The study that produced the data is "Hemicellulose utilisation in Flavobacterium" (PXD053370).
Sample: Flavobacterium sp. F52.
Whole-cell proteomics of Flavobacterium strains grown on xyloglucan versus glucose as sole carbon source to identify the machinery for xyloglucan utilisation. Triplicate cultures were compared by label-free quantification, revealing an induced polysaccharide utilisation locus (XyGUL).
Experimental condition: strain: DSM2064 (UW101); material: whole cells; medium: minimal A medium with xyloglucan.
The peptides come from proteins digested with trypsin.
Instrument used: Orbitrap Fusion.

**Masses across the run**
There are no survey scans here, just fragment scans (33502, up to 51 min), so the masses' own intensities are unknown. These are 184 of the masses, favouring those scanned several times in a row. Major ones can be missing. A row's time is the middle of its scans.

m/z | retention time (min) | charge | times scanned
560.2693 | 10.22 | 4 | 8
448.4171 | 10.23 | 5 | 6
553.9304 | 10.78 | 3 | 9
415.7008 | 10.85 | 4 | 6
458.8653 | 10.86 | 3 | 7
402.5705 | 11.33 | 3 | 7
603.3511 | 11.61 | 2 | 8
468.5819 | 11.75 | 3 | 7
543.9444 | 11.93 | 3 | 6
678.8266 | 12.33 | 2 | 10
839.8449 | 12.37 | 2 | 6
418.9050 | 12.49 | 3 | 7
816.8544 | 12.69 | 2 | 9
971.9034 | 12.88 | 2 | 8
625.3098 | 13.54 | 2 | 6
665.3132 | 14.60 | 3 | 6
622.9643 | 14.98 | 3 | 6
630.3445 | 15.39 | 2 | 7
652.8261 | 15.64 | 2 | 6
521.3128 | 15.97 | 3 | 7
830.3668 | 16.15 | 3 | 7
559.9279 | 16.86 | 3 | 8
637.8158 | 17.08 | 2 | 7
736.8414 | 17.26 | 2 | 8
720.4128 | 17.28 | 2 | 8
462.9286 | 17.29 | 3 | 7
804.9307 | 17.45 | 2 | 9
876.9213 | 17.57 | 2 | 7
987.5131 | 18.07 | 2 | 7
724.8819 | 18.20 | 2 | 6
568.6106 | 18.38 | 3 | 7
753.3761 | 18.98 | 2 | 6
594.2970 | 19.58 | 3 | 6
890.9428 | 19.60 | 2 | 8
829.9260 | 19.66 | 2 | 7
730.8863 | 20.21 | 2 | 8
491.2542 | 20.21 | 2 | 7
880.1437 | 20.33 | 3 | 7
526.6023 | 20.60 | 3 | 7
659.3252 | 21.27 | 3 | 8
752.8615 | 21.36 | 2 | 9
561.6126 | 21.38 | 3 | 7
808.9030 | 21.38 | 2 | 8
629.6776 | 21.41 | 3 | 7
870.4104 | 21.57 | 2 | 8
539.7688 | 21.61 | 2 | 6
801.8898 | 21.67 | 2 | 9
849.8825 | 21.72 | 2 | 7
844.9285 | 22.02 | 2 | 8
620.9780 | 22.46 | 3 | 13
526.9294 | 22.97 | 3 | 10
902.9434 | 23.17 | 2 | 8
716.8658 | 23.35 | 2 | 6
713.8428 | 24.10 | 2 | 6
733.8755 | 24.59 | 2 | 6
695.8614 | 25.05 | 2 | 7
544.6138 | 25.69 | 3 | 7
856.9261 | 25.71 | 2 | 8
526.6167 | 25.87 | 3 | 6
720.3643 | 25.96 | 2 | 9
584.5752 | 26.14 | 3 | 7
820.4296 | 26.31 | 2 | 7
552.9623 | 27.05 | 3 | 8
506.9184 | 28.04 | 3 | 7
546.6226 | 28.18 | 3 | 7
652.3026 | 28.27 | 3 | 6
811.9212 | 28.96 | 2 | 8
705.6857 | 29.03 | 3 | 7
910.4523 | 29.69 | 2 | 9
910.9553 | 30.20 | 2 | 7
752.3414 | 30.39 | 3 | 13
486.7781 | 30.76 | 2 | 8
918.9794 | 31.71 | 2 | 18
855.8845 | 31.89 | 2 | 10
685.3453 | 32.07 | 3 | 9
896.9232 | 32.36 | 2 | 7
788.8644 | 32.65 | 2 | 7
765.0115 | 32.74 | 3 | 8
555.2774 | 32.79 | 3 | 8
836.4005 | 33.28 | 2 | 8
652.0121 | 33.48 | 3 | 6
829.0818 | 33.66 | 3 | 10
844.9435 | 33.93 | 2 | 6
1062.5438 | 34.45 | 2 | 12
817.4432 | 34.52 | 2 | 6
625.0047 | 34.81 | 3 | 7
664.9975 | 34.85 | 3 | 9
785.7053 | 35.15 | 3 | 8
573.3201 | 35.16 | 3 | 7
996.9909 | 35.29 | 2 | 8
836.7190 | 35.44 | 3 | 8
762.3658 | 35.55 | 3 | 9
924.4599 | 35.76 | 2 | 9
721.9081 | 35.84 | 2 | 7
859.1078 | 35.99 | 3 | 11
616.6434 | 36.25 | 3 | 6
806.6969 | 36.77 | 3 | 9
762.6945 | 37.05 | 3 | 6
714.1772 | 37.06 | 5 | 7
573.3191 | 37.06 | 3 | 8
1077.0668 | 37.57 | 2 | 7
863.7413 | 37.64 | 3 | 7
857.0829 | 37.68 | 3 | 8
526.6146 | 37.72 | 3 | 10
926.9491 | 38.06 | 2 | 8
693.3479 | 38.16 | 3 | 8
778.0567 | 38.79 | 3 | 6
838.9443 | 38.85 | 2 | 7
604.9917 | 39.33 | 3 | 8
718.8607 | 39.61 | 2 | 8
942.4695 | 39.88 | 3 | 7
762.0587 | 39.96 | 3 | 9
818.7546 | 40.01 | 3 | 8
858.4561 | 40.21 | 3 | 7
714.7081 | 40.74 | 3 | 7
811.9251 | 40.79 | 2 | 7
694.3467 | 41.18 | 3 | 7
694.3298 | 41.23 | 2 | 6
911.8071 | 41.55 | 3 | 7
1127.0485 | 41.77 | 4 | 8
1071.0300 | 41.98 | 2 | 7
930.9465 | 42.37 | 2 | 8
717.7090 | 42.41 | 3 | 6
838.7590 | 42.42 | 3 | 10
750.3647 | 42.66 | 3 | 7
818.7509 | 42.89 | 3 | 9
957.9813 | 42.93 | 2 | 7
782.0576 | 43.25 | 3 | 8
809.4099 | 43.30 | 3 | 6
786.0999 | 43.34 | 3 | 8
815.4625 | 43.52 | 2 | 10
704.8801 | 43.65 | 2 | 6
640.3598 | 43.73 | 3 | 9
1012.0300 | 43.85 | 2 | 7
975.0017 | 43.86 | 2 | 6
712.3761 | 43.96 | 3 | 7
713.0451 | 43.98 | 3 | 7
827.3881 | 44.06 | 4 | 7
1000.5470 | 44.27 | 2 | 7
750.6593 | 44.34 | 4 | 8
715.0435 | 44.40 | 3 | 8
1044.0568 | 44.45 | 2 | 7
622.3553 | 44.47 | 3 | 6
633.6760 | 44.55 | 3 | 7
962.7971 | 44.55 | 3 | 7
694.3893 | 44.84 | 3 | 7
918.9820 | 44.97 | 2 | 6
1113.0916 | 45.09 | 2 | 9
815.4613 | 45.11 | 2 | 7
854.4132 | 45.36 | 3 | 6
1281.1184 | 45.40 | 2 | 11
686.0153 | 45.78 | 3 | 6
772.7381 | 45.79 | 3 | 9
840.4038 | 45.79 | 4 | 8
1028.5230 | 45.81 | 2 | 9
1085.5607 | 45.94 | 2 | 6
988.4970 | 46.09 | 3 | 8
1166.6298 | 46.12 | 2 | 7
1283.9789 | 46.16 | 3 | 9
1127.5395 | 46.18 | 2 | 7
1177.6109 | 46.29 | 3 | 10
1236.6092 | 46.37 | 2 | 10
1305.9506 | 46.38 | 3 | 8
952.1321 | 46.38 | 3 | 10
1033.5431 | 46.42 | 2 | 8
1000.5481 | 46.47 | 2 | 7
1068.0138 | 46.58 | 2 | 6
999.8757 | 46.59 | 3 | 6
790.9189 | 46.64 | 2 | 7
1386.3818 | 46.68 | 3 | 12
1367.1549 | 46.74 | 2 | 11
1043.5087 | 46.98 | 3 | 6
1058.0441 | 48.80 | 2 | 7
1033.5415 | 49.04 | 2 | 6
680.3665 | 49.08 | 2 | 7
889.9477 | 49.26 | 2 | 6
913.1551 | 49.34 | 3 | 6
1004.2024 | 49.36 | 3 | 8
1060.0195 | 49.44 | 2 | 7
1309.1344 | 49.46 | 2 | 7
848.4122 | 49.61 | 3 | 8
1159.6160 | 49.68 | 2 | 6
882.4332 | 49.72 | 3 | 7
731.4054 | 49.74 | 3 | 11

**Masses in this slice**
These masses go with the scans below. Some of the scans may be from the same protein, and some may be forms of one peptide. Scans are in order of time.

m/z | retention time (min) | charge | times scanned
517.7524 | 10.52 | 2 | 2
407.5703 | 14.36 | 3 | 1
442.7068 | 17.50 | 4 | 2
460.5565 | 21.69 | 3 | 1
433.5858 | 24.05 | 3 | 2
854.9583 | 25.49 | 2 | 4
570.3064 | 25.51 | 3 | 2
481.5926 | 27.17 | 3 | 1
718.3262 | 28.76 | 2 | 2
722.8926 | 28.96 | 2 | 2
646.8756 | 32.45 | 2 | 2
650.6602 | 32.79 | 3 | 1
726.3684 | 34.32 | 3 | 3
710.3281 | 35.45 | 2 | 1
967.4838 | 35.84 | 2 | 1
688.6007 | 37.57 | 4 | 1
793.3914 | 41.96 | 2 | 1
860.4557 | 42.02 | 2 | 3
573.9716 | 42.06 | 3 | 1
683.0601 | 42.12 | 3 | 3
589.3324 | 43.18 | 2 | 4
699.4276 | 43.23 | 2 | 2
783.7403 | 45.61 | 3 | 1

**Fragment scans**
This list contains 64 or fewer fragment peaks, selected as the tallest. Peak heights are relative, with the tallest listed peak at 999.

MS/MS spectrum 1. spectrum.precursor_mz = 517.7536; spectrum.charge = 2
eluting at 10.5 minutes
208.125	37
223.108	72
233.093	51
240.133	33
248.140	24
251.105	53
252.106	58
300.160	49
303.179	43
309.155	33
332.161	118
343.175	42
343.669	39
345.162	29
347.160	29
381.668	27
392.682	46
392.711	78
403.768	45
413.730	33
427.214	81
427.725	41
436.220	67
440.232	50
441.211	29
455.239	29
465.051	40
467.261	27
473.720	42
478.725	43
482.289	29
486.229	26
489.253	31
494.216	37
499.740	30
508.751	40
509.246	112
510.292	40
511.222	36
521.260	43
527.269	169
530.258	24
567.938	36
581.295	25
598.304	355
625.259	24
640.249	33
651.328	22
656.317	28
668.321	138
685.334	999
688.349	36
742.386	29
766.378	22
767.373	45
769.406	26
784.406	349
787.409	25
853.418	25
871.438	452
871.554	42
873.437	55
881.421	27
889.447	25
Assignments:
- 303.179: y2
- 440.232: y3
- 527.269: y4
- 598.304: y5
- 685.334: y6
- 343.175: y6²⁺
- 784.406: y7
- 392.711: y7²⁺
- 871.438: y8
- 436.220: y8²⁺
- 251.105: b2
- 668.321: y6-NH3
- 767.373: y7-NH3
- 853.418: y8-H2O
- 427.214: y8-H2O²⁺
- 233.093: b2-H2O
- 332.161: b3-H2O
- 223.108: a2
- 508.751: prec-H2O²⁺
- 509.246: prec-NH3²⁺
Best hit: YSVSASHQR [0.99]
Protein: 2-dehydro-3-deoxygluconokinase (kdgK, A0AAC9D4C4, Flavobacterium anhuiense)

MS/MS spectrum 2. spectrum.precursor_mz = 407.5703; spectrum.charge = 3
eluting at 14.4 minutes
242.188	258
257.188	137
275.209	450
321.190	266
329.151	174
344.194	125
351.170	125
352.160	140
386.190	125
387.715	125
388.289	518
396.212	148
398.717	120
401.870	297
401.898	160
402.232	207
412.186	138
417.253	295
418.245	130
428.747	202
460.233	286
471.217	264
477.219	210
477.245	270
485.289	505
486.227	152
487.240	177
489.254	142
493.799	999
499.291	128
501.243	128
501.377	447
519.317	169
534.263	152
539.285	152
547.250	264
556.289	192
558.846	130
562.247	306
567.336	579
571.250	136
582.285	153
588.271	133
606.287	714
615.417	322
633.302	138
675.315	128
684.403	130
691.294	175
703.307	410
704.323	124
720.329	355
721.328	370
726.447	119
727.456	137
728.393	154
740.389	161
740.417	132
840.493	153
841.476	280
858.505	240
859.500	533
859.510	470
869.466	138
Assignments:
- 275.209: y2
- 388.289: y3
- 501.377: y4
- 615.417: y5
- 858.505: y7
- 493.799: y8²⁺
- 567.336: y9²⁺
- 477.245: b4
- 606.287: b5
- 720.329: b6
- 726.447: y6-H2O
- 840.493: y7-H2O
- 841.476: y7-NH3
- 485.289: y8-NH3²⁺
- 588.271: b5-H2O
- 703.307: b6-NH3
- 352.160: b6-NH3²⁺
- 401.898: prec-NH3³⁺
- 471.217: internal-NENL
- 486.227: internal-KNEN
- 402.232: prec-NH3³⁺ iso1
Best hit: SFKNENLLKK [0.99]

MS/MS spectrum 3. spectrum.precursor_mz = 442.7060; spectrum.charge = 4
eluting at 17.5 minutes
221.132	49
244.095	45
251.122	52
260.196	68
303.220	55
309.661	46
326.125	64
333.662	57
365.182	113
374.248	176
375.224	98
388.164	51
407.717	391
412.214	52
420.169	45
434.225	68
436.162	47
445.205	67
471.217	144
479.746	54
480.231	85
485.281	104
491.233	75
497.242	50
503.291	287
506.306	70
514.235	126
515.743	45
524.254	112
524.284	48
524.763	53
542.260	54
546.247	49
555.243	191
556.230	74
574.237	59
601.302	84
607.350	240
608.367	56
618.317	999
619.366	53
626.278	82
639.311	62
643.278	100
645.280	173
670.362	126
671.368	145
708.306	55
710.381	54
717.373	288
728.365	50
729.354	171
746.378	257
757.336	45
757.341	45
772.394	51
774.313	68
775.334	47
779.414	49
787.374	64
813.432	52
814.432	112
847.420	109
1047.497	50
Assignments:
- 374.248: y3
- 503.291: y4
- 618.317: y5
- 309.661: y5²⁺
- 746.378: y6
- 847.420: y7
- 1047.497: y9
- 524.254: y9²⁺
- 497.242: y13³⁺
- 574.237: b5
- 485.281: y4-H2O
- 728.365: y6-H2O
- 729.354: y6-NH3
- 365.182: y6-NH3²⁺
- 515.743: y9-NH3²⁺
- 639.311: y11-H2O²⁺
- 556.230: b5-H2O
- 251.122: a2
- 546.247: a5
- 326.125: internal-MGH
Best hit: FMGHTFAETQDEAKR [0.99]

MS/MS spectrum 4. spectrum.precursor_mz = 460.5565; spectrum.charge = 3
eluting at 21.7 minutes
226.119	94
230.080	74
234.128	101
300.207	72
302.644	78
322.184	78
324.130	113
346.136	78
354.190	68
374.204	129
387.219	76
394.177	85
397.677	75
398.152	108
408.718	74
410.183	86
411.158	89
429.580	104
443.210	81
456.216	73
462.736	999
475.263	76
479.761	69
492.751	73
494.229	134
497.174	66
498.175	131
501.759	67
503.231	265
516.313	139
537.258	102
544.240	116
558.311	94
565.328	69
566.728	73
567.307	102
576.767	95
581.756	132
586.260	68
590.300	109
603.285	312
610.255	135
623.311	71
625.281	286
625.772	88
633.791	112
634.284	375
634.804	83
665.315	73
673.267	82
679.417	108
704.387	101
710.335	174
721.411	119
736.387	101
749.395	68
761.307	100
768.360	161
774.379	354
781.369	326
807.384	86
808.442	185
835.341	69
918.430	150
Assignments:
- 710.335: y6
- 781.369: y7
- 918.430: y8
- 503.231: y9²⁺
- 576.767: y10²⁺
- 633.791: y11²⁺
- 494.229: y9-H2O²⁺
- 625.281: y11-NH3²⁺
Best hit: INFSHADYEGVK [0.99]
Protein: Pyruvate kinase (NU08_0745, A0A444W269, Flavobacterium anhuiense)

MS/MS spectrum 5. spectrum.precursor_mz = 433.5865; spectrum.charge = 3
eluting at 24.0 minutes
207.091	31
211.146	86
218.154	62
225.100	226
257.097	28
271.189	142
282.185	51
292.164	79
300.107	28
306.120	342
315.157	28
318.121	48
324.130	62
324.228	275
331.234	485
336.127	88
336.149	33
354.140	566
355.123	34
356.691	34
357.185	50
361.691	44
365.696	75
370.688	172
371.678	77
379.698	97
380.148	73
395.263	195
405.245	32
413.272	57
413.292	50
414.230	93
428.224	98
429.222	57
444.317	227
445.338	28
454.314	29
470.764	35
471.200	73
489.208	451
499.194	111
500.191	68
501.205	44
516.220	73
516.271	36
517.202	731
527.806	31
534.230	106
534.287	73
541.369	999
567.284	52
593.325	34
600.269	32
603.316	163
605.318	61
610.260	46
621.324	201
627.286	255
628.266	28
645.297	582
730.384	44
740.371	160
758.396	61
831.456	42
Assignments:
- 218.154: y2
- 331.234: y3
- 444.317: y4
- 541.369: y5
- 271.189: y5²⁺
- 225.100: b2
- 354.140: b3
- 517.202: b4
- 645.297: b5
- 758.396: b6
- 379.698: b6²⁺
- 428.224: b7²⁺
- 207.091: b2-H2O
- 336.127: b3-H2O
- 499.194: b4-H2O
- 627.286: b5-H2O
- 628.266: b5-NH3
- 740.371: b6-H2O
- 370.688: b6-H2O²⁺
- 489.208: a4
- 730.384: a6
- 211.146: internal-IP
- 292.164: internal-YK
- 324.228: internal-IPI
- 380.148: internal-SEY
- 395.263: internal-PIIA
Best hit: HSEYKIPIIAK [0.99]
Protein: a variant or close relative of Pyruvate kinase (NU08_0745, A0A444W269, Flavobacterium anhuiense)

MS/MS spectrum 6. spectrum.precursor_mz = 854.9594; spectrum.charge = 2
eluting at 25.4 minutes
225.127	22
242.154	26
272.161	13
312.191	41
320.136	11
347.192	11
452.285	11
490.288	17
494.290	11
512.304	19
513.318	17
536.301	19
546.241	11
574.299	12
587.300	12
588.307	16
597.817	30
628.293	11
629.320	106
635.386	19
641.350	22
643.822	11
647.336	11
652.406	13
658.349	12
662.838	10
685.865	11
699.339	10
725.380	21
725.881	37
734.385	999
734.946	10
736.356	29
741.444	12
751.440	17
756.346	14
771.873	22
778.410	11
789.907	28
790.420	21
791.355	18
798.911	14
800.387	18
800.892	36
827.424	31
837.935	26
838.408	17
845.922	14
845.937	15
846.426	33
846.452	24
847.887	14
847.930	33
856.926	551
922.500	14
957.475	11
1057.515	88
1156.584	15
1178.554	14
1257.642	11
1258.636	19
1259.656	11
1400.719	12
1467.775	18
Assignments:
- 490.288: y4
- 827.424: y7
- 1057.515: y9
- 1156.584: y10
- 1257.642: y11
- 629.320: y11²⁺
- 685.865: y12²⁺
- 1467.775: y13
- 734.385: y13²⁺
- 242.154: b2
- 452.285: b4
- 652.406: b6
- 725.380: y13-H2O²⁺
- 725.881: y13-NH3²⁺
- 789.907: y14-NH3²⁺
- 225.127: b2-NH3
- 536.301: b5-NH3
- 635.386: b6-NH3
- 846.452: prec-NH3²⁺
- 312.191: internal-PIT
- 641.350: internal-PITVTE
Best hit: LQPITVTEHAETLEK [0.99]
Protein: Sigma 54 modulation protein / S30EA ribosomal protein (BB050_01284, A0AAC9CYR7, Flavobacterium anhuiense)

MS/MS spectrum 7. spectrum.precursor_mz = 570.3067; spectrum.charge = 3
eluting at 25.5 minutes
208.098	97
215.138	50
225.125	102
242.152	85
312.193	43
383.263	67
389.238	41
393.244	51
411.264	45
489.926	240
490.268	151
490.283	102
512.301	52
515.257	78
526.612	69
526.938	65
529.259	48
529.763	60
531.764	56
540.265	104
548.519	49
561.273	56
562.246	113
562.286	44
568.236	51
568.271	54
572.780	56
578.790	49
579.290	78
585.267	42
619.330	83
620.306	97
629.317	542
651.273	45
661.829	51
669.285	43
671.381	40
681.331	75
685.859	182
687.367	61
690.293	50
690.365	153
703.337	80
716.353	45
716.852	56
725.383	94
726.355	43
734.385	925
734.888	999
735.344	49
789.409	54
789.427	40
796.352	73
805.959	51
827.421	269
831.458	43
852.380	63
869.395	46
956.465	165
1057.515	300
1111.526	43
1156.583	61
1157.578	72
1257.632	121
The same neutral mass as scan 6, in a different charge state and at about the same time. The peaks in common include scan 6's y4, y7, y9, y10, y11, y11²⁺, y12²⁺ and y13²⁺.
Assignments:
- 389.238: y3
- 490.283: y4
- 619.330: y5
- 690.365: y6
- 827.421: y7
- 956.465: y8
- 1057.515: y9
- 529.259: y9²⁺
- 1156.583: y10
- 578.790: y10²⁺
- 1257.632: y11
- 629.317: y11²⁺
- 685.859: y12²⁺
- 734.385: y13²⁺
- 489.926: y13³⁺
- 242.152: b2
- 620.306: y11-H2O²⁺
- 725.383: y13-H2O²⁺
- 789.409: y14-H2O²⁺
- 225.125: b2-NH3
- 215.138: internal-IT
- 312.193: internal-PIT
- 529.763: y9²⁺ iso1
- 734.888: y13²⁺ iso1
- 1157.578: y10 iso1
Best hit: LQPITVTEHAETLEK [0.99]
Protein: Sigma 54 modulation protein / S30EA ribosomal protein (BB050_01284, A0AAC9CYR7, Flavobacterium anhuiense)

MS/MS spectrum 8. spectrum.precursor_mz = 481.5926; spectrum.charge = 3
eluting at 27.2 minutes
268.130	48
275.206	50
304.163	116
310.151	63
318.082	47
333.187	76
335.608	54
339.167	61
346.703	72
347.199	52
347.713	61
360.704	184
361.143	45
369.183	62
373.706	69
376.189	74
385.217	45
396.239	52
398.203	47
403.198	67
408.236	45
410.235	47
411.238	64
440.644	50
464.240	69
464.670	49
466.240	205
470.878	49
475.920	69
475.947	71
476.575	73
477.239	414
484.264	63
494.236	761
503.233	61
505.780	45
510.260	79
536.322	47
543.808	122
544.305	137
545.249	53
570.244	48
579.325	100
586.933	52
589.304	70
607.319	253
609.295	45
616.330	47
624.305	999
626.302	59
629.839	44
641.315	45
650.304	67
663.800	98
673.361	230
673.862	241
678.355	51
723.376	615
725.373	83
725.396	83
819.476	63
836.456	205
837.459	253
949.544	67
Assignments:
- 376.189: y3
- 477.239: y4
- 624.305: y5
- 723.376: y6
- 836.456: y7
- 949.544: y8
- 543.808: y9²⁺
- 579.325: y10²⁺
- 629.839: y11²⁺
- 673.361: y12²⁺
- 494.236: b5
- 607.319: b6
- 304.163: b6²⁺
- 360.704: b7²⁺
- 819.476: b8
- 410.235: b8²⁺
- 268.130: b3-H2O
- 339.167: b4-H2O
- 589.304: b6-H2O
- 466.240: a5
- 475.920: prec-NH3³⁺
- 310.151: internal-TAH
- 544.305: y9²⁺ iso1
- 673.862: y12²⁺ iso1
Best hit: PSTAHILVFTSNR [0.99]
Protein: Pyruvate kinase (NU08_0745, A0A444W269, Flavobacterium anhuiense)

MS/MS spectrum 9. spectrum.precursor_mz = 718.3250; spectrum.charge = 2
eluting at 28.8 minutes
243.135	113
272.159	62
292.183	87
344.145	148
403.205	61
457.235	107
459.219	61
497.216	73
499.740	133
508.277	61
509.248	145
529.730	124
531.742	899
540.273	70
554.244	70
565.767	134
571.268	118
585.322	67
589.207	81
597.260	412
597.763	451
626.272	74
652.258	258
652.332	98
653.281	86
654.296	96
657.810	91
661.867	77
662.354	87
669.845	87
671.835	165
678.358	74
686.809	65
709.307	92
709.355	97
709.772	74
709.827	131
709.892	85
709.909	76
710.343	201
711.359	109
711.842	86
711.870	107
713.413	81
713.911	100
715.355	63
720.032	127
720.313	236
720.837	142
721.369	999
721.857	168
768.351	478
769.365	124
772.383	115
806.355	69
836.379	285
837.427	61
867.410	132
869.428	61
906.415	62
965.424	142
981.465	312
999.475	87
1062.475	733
Assignments:
- 652.258: y5
- 836.379: y7
- 965.424: y8
- 1062.475: y9
- 531.742: y9²⁺
- 597.260: y10²⁺
- 243.135: b2
- 459.219: y4-CH4SO
- 772.383: y7-CH4SO
- 499.740: y9-CH4SO²⁺
- 597.763: y10²⁺ iso1
Best hit: IEMPEALENM(+15.99)DK [0.90]
Protein: Pyruvate kinase (NU08_0745, A0A444W269, Flavobacterium anhuiense)

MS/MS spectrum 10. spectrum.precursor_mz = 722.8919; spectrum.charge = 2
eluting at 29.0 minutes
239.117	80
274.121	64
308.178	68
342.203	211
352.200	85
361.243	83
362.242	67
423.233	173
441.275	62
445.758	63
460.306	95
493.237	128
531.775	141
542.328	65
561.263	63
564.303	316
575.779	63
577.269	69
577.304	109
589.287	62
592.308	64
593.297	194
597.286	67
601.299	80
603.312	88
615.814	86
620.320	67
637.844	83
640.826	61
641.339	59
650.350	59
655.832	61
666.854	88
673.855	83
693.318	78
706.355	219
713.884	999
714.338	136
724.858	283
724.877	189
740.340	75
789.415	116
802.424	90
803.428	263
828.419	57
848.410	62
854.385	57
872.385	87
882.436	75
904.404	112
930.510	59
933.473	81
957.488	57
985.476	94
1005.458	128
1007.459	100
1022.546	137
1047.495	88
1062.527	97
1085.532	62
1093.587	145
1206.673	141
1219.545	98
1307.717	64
Assignments:
- 361.243: y3
- 460.306: y4
- 1022.546: y9
- 1093.587: y10
- 1206.673: y11
- 1307.717: y12
- 239.117: b2
- 352.200: b3
- 423.233: b4
- 872.385: b8
- 985.476: b9
- 493.237: b9²⁺
- 593.297: b11²⁺
- 577.269: b6-H2O
- 740.340: b7-H2O
- 854.385: b8-H2O
- 640.826: b12-H2O²⁺
- 713.884: prec-H2O²⁺
Best hit: HTIAGDYNLVTLK [0.99]
Protein: 2-dehydro-3-deoxygluconokinase (kdgK, A0AAC9D4C4, Flavobacterium anhuiense)
Likely co-fragmented peptide: IIDVTGDEPVEMK (2+, m/z 723.36): b3 342.203, y5 603.312, y8 904.404, y9 1005.458, y11 1219.545

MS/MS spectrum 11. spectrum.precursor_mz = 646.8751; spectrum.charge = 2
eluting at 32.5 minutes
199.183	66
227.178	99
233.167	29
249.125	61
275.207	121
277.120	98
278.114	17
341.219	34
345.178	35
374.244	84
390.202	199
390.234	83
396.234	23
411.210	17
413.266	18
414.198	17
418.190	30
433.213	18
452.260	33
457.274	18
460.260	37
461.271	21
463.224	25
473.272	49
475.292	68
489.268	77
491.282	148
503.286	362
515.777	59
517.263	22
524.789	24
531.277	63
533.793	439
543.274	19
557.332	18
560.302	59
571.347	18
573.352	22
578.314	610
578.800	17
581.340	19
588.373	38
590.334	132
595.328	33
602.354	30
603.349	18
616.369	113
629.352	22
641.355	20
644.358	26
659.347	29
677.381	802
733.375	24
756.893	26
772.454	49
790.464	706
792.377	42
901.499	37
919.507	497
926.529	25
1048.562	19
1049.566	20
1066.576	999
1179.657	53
Assignments:
- 275.207: y2
- 390.234: y3
- 491.282: y4
- 578.314: y5
- 677.381: y6
- 790.464: y7
- 919.507: y8
- 460.260: y8²⁺
- 1066.576: y9
- 533.793: y9²⁺
- 1179.657: y10
- 590.334: y10²⁺
- 227.178: b2
- 374.244: b3
- 503.286: b4
- 616.369: b5
- 473.272: y4-H2O
- 560.302: y5-H2O
- 772.454: y7-H2O
- 901.499: y8-H2O
- 1048.562: y9-H2O
- 524.789: y9-H2O²⁺
- 199.183: a2
- 475.292: a4
- 588.373: a5
- 249.125: internal-FE-CO
- 277.120: internal-FE
- 345.178: internal-TDK
- 390.202: internal-IFE
- 489.268: internal-FEIV
- 1049.566: y9-H2O iso1
Best hit: LIFEIVSTDKK [0.99]
Protein: Pyruvate kinase (NU08_0745, A0A444W269, Flavobacterium anhuiense)

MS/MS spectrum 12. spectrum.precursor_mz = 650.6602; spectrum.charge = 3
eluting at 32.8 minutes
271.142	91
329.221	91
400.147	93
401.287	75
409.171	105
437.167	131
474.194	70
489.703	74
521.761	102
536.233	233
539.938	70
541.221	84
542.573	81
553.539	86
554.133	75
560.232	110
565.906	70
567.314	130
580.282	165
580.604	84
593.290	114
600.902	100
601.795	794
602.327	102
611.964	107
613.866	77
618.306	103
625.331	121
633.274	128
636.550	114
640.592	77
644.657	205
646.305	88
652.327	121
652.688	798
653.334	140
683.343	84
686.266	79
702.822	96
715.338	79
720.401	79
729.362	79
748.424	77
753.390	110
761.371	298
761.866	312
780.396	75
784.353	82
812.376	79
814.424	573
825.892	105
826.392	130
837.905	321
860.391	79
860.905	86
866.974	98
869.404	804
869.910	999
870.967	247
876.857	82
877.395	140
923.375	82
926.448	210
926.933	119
Assignments:
- 601.795: y10²⁺
- 761.371: y13²⁺
- 825.892: y14²⁺
- 869.404: y15²⁺
- 877.395: y7-H2O
- 593.290: y10-NH3²⁺
- 860.391: y15-H2O²⁺
- 860.905: y15-NH3²⁺
- 644.657: prec-H2O³⁺
- 437.167: internal-SEGY
- 761.866: y13²⁺ iso1
- 826.392: y14²⁺ iso1
- 869.910: y15²⁺ iso1
Best hit: VISEGYVPPIHDFTM(+15.99)TK [0.90]
Protein: DoxX (BB050_04323, A0AAC9GLN4, Flavobacterium anhuiense)

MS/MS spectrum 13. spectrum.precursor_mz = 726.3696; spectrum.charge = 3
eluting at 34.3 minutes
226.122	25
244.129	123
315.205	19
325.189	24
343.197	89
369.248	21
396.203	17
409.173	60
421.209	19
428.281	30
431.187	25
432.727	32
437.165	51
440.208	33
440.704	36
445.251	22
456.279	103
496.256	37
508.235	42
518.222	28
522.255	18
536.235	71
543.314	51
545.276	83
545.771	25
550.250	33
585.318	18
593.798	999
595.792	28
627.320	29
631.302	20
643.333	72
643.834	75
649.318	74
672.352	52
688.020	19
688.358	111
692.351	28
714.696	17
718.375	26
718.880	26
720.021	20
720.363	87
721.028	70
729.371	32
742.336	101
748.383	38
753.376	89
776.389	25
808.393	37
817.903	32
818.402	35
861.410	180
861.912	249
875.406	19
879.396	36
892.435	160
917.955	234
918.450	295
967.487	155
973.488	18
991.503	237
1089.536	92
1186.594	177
Assignments:
- 627.320: y5
- 742.336: y6
- 879.396: y7
- 440.208: y7²⁺
- 1089.536: y9
- 545.276: y9²⁺
- 1186.594: y10
- 593.798: y10²⁺
- 643.333: y11²⁺
- 753.376: y13²⁺
- 817.903: y14²⁺
- 861.410: y15²⁺
- 917.955: y16²⁺
- 967.487: y17²⁺
- 244.129: b2
- 343.197: b3
- 456.279: b4
- 543.314: b5
- 672.352: b6
- 729.371: b7
- 892.435: b8
- 991.503: b9
- 496.256: b9²⁺
- 718.375: b13²⁺
- 226.122: b2-H2O
- 325.189: b3-H2O
- 875.406: b8-NH3
- 973.488: b9-H2O
- 315.205: a3
- 720.363: prec-H2O³⁺
- 437.165: internal-SEGY
- 445.251: internal-PPIH
- 643.834: y11²⁺ iso1
- 718.880: b13²⁺ iso1
- 818.402: y14²⁺ iso1
- 861.912: y15²⁺ iso1
- 918.450: y16²⁺ iso1
Best hit: DKVISEGYVPPIHDFTMTK [0.99]
Protein: DoxX (BB050_04323, A0AAC9GLN4, Flavobacterium anhuiense)

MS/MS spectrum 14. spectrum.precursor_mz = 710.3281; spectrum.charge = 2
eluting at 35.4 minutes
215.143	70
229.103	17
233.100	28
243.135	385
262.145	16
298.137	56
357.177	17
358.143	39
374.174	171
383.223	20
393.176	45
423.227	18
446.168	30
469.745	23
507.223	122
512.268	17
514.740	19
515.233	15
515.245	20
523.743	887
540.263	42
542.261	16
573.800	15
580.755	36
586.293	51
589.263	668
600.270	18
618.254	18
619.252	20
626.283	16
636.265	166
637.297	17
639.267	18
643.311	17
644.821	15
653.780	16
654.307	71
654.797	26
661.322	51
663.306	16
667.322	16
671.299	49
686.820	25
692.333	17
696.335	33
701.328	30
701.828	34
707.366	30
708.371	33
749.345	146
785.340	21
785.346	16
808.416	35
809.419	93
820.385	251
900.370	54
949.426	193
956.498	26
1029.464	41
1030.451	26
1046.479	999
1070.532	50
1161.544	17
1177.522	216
Against scan 9, the neutral mass is about 15.99 Da lighter. The peaks in common include that scan's b2. Moved by the same mass, divided by the ion's charge: scan 9's y5 to 636.265, y7 to 820.385, y8 to 949.426, y9 to 1046.479, y9²⁺ to 523.743.
Assignments:
- 393.176: y3
- 507.223: y4
- 636.265: y5
- 749.345: y6
- 820.385: y7
- 949.426: y8
- 1046.479: y9
- 523.743: y9²⁺
- 1177.522: y10
- 589.263: y10²⁺
- 653.780: y11²⁺
- 243.135: b2
- 374.174: b3
- 600.270: b5
- 671.299: b6
- 618.254: y5-H2O
- 1029.464: y9-NH3
- 514.740: y9-H2O²⁺
- 515.233: y9-NH3²⁺
- 580.755: y10-NH3²⁺
- 215.143: a2
- 643.311: a6
- 701.328: prec-H2O²⁺
- 298.137: internal-PEA
- 357.177: internal-LEN
- 358.143: internal-EMP
- 540.263: internal-PEALE
- 654.307: internal-PEALEN
- 515.245: y9-H2O²⁺ iso1
- 701.828: prec-H2O²⁺ iso1
Best hit: IEMPEALENMDK [0.99]
Protein: Pyruvate kinase (NU08_0745, A0A444W269, Flavobacterium anhuiense)

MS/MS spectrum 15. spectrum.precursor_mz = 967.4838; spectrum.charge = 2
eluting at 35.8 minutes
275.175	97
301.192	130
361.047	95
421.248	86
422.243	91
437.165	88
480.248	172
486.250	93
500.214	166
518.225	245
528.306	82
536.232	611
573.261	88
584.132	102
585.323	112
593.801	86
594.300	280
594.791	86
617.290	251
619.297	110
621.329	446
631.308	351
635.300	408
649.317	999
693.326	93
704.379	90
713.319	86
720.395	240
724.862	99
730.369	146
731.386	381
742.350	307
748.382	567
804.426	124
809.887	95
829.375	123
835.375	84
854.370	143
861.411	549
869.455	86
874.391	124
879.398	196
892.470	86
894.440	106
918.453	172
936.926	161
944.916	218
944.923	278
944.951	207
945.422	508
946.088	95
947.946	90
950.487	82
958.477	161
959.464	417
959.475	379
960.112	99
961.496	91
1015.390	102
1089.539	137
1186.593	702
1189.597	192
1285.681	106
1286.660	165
Compared with scan 13, this peptide measures about 243.13 Da lighter. Recurring here: that scan's y6, y7, y9, y10, y10²⁺ and y15²⁺. Shifted by that mass: that scan's b7 to 486.250 (b5 here), b8 to 649.317 (b6 here), b9 to 748.382 (b7 here).
Assignments:
- 480.248: y4
- 742.350: y6
- 879.398: y7
- 1089.539: y9
- 1186.593: y10
- 593.801: y10²⁺
- 1285.681: y11
- 724.862: y12²⁺
- 861.411: y15²⁺
- 486.250: b5
- 649.317: b6
- 748.382: b7
- 894.440: b16²⁺
- 631.308: b6-H2O
- 730.369: b7-H2O
- 720.395: a7
- 958.477: prec-H2O²⁺
- 437.165: internal-SEGY
Best hit: VISEGYVPPIHDFTMTK [0.99]
Protein: DoxX (BB050_04323, A0AAC9GLN4, Flavobacterium anhuiense)

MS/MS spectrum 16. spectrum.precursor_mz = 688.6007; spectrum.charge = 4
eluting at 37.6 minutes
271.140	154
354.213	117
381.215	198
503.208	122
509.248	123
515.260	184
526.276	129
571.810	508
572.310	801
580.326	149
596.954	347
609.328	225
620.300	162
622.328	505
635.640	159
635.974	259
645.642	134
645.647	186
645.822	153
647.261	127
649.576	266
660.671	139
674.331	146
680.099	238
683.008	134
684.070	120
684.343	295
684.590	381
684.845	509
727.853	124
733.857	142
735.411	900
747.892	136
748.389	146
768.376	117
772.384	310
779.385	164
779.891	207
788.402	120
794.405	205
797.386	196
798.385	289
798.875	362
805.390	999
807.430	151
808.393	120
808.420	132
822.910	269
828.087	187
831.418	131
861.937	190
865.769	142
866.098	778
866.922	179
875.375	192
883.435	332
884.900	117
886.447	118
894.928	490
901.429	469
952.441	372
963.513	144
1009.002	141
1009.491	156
Assignments:
- 381.215: y3
- 609.328: y5
- 772.384: y6
- 901.429: y7
- 515.260: y8²⁺
- 571.810: y9²⁺
- 779.385: y13²⁺
- 822.910: y14²⁺
- 894.928: y16²⁺
- 596.954: y16³⁺
- 952.441: y17²⁺
- 1009.002: y18²⁺
- 748.389: y20³⁺
- 865.769: y23³⁺
- 649.576: y23⁴⁺
- 271.140: b3
- 509.248: b5
- 622.328: b6
- 735.411: b7
- 963.513: b9
- 747.892: b15²⁺
- 805.390: b16²⁺
- 861.937: b17²⁺
- 660.671: b19³⁺
- 883.435: y7-H2O
- 684.343: prec-NH3⁴⁺
- 684.590: prec-NH3⁴⁺ iso1
- 684.845: prec-NH3⁴⁺ iso2
- 779.891: y13²⁺ iso1
Best hit: GVNTHLILDGSSGKDDIKEYLDFSK [0.99]

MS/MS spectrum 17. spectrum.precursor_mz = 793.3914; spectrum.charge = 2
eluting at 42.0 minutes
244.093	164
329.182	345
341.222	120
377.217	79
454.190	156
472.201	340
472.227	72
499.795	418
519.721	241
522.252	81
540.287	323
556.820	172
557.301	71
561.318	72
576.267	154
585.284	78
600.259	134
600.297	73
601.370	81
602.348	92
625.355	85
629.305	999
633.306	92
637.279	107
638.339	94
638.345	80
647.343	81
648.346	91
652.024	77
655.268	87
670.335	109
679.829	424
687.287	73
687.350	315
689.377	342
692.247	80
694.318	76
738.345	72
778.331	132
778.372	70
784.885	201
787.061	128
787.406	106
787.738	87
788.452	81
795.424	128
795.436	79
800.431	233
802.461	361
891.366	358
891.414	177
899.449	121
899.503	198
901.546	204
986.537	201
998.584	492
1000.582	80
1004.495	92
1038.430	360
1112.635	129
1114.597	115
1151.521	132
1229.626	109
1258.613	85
Assignments:
- 377.217: y3
- 540.287: y4
- 687.350: y5
- 800.431: y6
- 899.503: y7
- 986.537: y8
- 1114.597: y9
- 1229.626: y10
- 244.093: b3
- 472.201: b5
- 600.259: b6
- 687.287: b7
- 899.449: b9
- 670.335: y5-NH3
- 454.190: b5-H2O
- 784.885: prec-NH3²⁺
Best hit: AGDIDQSVIFYMVK [0.90]
Likely co-fragmented peptide: M(+15.99)NHYETVFILNPVLSEVQVK (3+, m/z 792.74): y5 602.348, y6 689.377, y7 802.461, b7 891.366, y9 998.584, b8 1038.430, b9 1151.521

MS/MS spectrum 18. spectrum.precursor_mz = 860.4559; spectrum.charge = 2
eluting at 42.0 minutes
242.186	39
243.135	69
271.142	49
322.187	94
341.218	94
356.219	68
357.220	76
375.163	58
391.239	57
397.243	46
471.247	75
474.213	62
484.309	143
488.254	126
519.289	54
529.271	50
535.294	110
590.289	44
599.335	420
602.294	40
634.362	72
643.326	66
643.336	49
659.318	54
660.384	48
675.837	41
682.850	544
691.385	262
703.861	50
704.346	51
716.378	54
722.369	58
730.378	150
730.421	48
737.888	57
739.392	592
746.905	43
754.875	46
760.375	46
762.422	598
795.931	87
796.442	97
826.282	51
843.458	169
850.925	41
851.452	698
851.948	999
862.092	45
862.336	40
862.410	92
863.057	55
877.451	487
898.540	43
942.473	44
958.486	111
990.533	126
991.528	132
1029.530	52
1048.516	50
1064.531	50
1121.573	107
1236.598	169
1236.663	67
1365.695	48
Assignments:
- 322.187: y2
- 535.294: y4
- 634.362: y5
- 691.385: y6
- 762.422: y7
- 877.451: y8
- 990.533: y9
- 1121.573: y10
- 1236.598: y11
- 682.850: y12²⁺
- 739.392: y13²⁺
- 795.931: y14²⁺
- 243.135: b2
- 356.219: b3
- 484.309: b4
- 599.335: b5
- 730.378: b6
- 843.458: b7
- 958.486: b8
- 1029.530: b9
- 851.452: prec-H2O²⁺
- 851.948: prec-NH3²⁺
- 242.186: internal-IK
- 488.254: internal-IKDM
- 991.528: y9 iso1
Best hit: EIIKDMIDAGVNVFR [0.99]
Protein: Pyruvate kinase (NU08_0745, A0A444W269, Flavobacterium anhuiense)

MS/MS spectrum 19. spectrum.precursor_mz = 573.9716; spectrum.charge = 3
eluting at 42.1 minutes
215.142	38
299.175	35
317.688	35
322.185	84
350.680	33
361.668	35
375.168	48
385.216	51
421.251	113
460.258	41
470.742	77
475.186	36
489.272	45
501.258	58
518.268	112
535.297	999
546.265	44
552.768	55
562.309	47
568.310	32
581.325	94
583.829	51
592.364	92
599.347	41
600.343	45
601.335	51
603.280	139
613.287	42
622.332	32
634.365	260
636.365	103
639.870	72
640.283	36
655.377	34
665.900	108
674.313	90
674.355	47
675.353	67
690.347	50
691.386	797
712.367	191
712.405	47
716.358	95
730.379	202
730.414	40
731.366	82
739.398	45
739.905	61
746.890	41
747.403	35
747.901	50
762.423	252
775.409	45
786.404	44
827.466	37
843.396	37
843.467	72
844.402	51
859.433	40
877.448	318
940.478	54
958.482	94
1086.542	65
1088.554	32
Same neutral mass as scan 18, in a different charge state and at about the same time. The peaks in common include scan 18's b8, y2, y4, y5, y6, y7, y8 and y13²⁺.
Assignments:
- 322.185: y2
- 421.251: y3
- 535.297: y4
- 634.365: y5
- 317.688: y5²⁺
- 691.386: y6
- 762.423: y7
- 877.448: y8
- 739.398: y13²⁺
- 599.347: b5
- 730.379: b6
- 843.467: b7
- 958.482: b8
- 1086.542: b10
- 518.268: y4-NH3
- 674.355: y6-NH3
- 859.433: y8-H2O
- 552.768: y10-NH3²⁺
- 581.325: b5-H2O
- 712.367: b6-H2O
- 940.478: b8-H2O
- 470.742: b8-H2O²⁺
- 215.142: a2
- 568.310: prec-NH3³⁺
- 375.168: internal-KDM
- 475.186: internal-DMID
- 739.905: y13²⁺ iso1
Best hit: EIIKDMIDAGVNVFR [0.99]
Protein: Pyruvate kinase (NU08_0745, A0A444W269, Flavobacterium anhuiense)

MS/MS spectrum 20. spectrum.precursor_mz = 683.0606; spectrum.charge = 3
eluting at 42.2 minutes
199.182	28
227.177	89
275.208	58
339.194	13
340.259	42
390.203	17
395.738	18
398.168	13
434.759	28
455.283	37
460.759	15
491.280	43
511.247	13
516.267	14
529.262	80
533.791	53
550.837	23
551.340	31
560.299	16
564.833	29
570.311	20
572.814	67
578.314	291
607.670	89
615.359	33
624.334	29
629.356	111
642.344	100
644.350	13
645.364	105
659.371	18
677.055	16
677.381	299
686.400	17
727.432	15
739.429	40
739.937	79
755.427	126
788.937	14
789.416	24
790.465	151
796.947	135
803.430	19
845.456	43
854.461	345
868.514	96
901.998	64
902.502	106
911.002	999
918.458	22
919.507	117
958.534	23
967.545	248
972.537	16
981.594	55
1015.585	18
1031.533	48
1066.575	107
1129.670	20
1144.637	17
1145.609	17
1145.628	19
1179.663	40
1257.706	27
Against scan 11, the neutral mass is about 754.42 Da heavier. The peaks in common include that scan's y4, y5, y6, y7, y8, y9, y9²⁺ and y10. Shifted by that mass, divided by the ion's charge: that scan's b4 to 1257.706 (b11 here), y10²⁺ to 967.545 (y17²⁺ here).
Assignments:
- 275.208: y2
- 491.280: y4
- 578.314: y5
- 677.381: y6
- 339.194: y6²⁺
- 790.465: y7
- 395.738: y7²⁺
- 919.507: y8
- 1066.575: y9
- 533.791: y9²⁺
- 1179.663: y10
- 739.429: y13²⁺
- 796.947: y14²⁺
- 854.461: y15²⁺
- 911.002: y16²⁺
- 607.670: y16³⁺
- 967.545: y17²⁺
- 645.364: y17³⁺
- 227.177: b2
- 340.259: b3
- 455.283: b4
- 570.311: b5
- 755.427: b7
- 868.514: b8
- 434.759: b8²⁺
- 981.594: b9
- 564.833: b10²⁺
- 1257.706: b11
- 629.356: b11²⁺
- 560.299: y5-H2O
- 659.371: y6-H2O
- 845.456: y15-H2O²⁺
- 901.998: y16-H2O²⁺
- 958.534: y17-H2O²⁺
- 199.182: a2
- 727.432: a7
- 677.055: prec-H2O³⁺
- 390.203: internal-IFE
- 902.502: y16-H2O²⁺ iso1
Best hit: ILLDDGKLIFEIVSTDKK [0.99]
Protein: Pyruvate kinase (NU08_0745, A0A444W269, Flavobacterium anhuiense)

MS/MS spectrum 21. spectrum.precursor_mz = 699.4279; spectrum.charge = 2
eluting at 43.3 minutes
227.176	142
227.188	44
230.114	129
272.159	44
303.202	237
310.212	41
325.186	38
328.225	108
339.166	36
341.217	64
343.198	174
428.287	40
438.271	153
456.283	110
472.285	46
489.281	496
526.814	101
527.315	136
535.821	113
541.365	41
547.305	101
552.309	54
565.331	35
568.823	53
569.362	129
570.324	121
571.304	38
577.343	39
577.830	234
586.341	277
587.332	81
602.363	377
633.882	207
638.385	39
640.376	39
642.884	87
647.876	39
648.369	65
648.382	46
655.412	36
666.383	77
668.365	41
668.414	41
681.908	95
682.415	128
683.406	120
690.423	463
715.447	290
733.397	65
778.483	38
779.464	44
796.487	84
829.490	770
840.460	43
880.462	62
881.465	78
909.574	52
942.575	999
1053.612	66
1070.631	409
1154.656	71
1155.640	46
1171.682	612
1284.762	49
Assignments:
- 303.202: y3
- 489.281: y4
- 602.363: y5
- 715.447: y6
- 829.490: y7
- 942.575: y8
- 1070.631: y9
- 535.821: y9²⁺
- 1171.682: y10
- 586.341: y10²⁺
- 1284.762: y11
- 642.884: y11²⁺
- 227.176: b2
- 328.225: b3
- 456.283: b4
- 569.362: b5
- 683.406: b6
- 796.487: b7
- 909.574: b8
- 1053.612: y9-NH3
- 1154.656: y10-NH3
- 577.343: y10-H2O²⁺
- 577.830: y10-NH3²⁺
- 633.882: y11-H2O²⁺
- 310.212: b3-H2O
- 438.271: b4-H2O
- 666.383: b6-NH3
- 778.483: b7-H2O
- 779.464: b7-NH3
- 428.287: a4
- 655.412: a6
- 690.423: prec-H2O²⁺
- 230.114: internal-TQ
- 325.186: internal-LTQ-H2O
- 341.217: internal-LNL
- 343.198: internal-LTQ
Best hit: ILTQLNLLWGVK [0.99]
Protein: Pyruvate kinase (NU08_0745, A0A444W269, Flavobacterium anhuiense)
Likely co-fragmented peptide: TLGMLFFNPSLR (2+, m/z 698.38): b3 272.159, y4 472.285, y6 733.397, y7 880.462

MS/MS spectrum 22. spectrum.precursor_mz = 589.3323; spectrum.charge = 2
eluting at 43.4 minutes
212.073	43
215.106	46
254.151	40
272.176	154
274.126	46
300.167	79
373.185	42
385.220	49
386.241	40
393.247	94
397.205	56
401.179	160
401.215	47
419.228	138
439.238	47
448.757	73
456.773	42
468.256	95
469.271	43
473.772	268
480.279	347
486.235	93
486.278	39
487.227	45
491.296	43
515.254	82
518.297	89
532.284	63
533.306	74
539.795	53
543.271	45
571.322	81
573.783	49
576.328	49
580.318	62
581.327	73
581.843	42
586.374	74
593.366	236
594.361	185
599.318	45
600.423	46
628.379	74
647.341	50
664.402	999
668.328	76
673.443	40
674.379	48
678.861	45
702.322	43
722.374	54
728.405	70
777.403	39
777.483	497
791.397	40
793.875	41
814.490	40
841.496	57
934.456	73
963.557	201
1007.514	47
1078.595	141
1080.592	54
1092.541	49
Assignments:
- 393.247: y3
- 480.279: y4
- 593.366: y5
- 664.402: y6
- 777.483: y7
- 963.557: y8
- 1078.595: y9
- 539.795: y9²⁺
- 215.106: b2
- 401.179: b3
- 576.328: y5-NH3
- 473.772: y8-NH3²⁺
- 373.185: a3
- 580.318: prec-H2O²⁺
- 272.176: internal-WI-CO
- 300.167: internal-WI
- 419.228: internal-ALSF
- 486.235: internal-DWIA
Best hit: VDWIALSFVK [0.99]
Protein: Pyruvate kinase (NU08_0745, A0A444W269, Flavobacterium anhuiense)

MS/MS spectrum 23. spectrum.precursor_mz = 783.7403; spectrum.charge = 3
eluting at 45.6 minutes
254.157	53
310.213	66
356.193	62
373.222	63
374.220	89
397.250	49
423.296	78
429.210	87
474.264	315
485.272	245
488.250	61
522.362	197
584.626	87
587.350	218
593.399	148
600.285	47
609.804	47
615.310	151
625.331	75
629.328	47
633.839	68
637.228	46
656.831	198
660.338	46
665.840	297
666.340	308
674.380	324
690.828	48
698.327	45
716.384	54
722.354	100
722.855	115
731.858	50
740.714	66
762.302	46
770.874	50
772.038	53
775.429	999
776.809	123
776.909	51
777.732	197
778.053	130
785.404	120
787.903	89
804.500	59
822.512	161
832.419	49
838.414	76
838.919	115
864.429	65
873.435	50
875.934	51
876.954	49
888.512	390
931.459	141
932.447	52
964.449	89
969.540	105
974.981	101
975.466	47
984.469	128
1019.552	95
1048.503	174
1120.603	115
Assignments:
- 373.222: y3
- 474.264: y4
- 587.350: y5
- 674.380: y6
- 775.429: y7
- 888.512: y8
- 1019.552: y9
- 1120.603: y10
- 625.331: y11²⁺
- 310.213: b3
- 423.296: b4
- 522.362: b5
- 593.399: b6
- 822.512: b8
- 969.540: b9
- 356.193: y3-NH3
- 804.500: b8-H2O
- 777.732: prec-H2O³⁺
Best hit: IPVIVATQM(+15.99)METMITSLTPTR [0.95]
Protein: Pyruvate kinase (NU08_0745, A0A444W269, Flavobacterium anhuiense)

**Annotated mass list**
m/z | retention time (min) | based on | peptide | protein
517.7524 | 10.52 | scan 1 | YSVSASHQR | kdgK
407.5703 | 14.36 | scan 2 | SFKNENLLKK | -
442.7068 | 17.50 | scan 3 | FMGHTFAETQDEAKR | -
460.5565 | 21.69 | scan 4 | INFSHADYEGVK | Pyruvate kinase (A0A444W269)
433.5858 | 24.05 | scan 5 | HSEYKIPIIAK | a variant or close relative of Pyruvate kinase (A0A444W269)
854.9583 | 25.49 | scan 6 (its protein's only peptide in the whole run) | LQPITVTEHAETLEK | Sigma 54 modulation protein / S30EA ribosomal protein (A0AAC9CYR7) (rests on one peptide)
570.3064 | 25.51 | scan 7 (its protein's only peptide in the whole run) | LQPITVTEHAETLEK | Sigma 54 modulation protein / S30EA ribosomal protein (A0AAC9CYR7) (rests on one peptide)
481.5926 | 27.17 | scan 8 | PSTAHILVFTSNR | Pyruvate kinase (A0A444W269)
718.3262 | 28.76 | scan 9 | IEMPEALENM(+15.99)DK | Pyruvate kinase (A0A444W269)
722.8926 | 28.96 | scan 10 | HTIAGDYNLVTLK | kdgK
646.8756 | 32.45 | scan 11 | LIFEIVSTDKK | Pyruvate kinase (A0A444W269)
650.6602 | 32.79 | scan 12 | VISEGYVPPIHDFTM(+15.99)TK | DoxX (A0AAC9GLN4)
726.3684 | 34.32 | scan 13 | DKVISEGYVPPIHDFTMTK | DoxX (A0AAC9GLN4)
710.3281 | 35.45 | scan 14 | IEMPEALENMDK | Pyruvate kinase (A0A444W269)
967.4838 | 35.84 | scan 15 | VISEGYVPPIHDFTMTK | DoxX (A0AAC9GLN4)
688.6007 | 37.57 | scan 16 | GVNTHLILDGSSGKDDIKEYLDFSK | -
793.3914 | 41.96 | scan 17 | AGDIDQSVIFYMVK | -
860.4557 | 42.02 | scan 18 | EIIKDMIDAGVNVFR | Pyruvate kinase (A0A444W269)
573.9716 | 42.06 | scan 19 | EIIKDMIDAGVNVFR | Pyruvate kinase (A0A444W269)
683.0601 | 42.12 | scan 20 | ILLDDGKLIFEIVSTDKK | Pyruvate kinase (A0A444W269)
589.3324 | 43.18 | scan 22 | VDWIALSFVK | Pyruvate kinase (A0A444W269)
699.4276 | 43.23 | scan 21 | ILTQLNLLWGVK | Pyruvate kinase (A0A444W269)
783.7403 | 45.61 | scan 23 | IPVIVATQM(+15.99)METMITSLTPTR | Pyruvate kinase (A0A444W269)

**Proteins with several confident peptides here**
- Scans 1 and 10: 2 peptides of 2-dehydro-3-deoxygluconokinase (kdgK, A0AAC9D4C4, Flavobacterium anhuiense). These scans cover residues 250-258 and 319-331 of its 347 residues.
- Scans 4, 5, 8, 9, 11, 14, 18, 19, 20, 21, 22 and 23: 10 peptides of Pyruvate kinase (NU08_0745, A0A444W269, Flavobacterium anhuiense) or of its close relatives.
- Scans 12, 13 and 15: 2 peptides of DoxX (BB050_04323, A0AAC9GLN4, Flavobacterium anhuiense). These scans cover residues 236-254 of its 366 residues.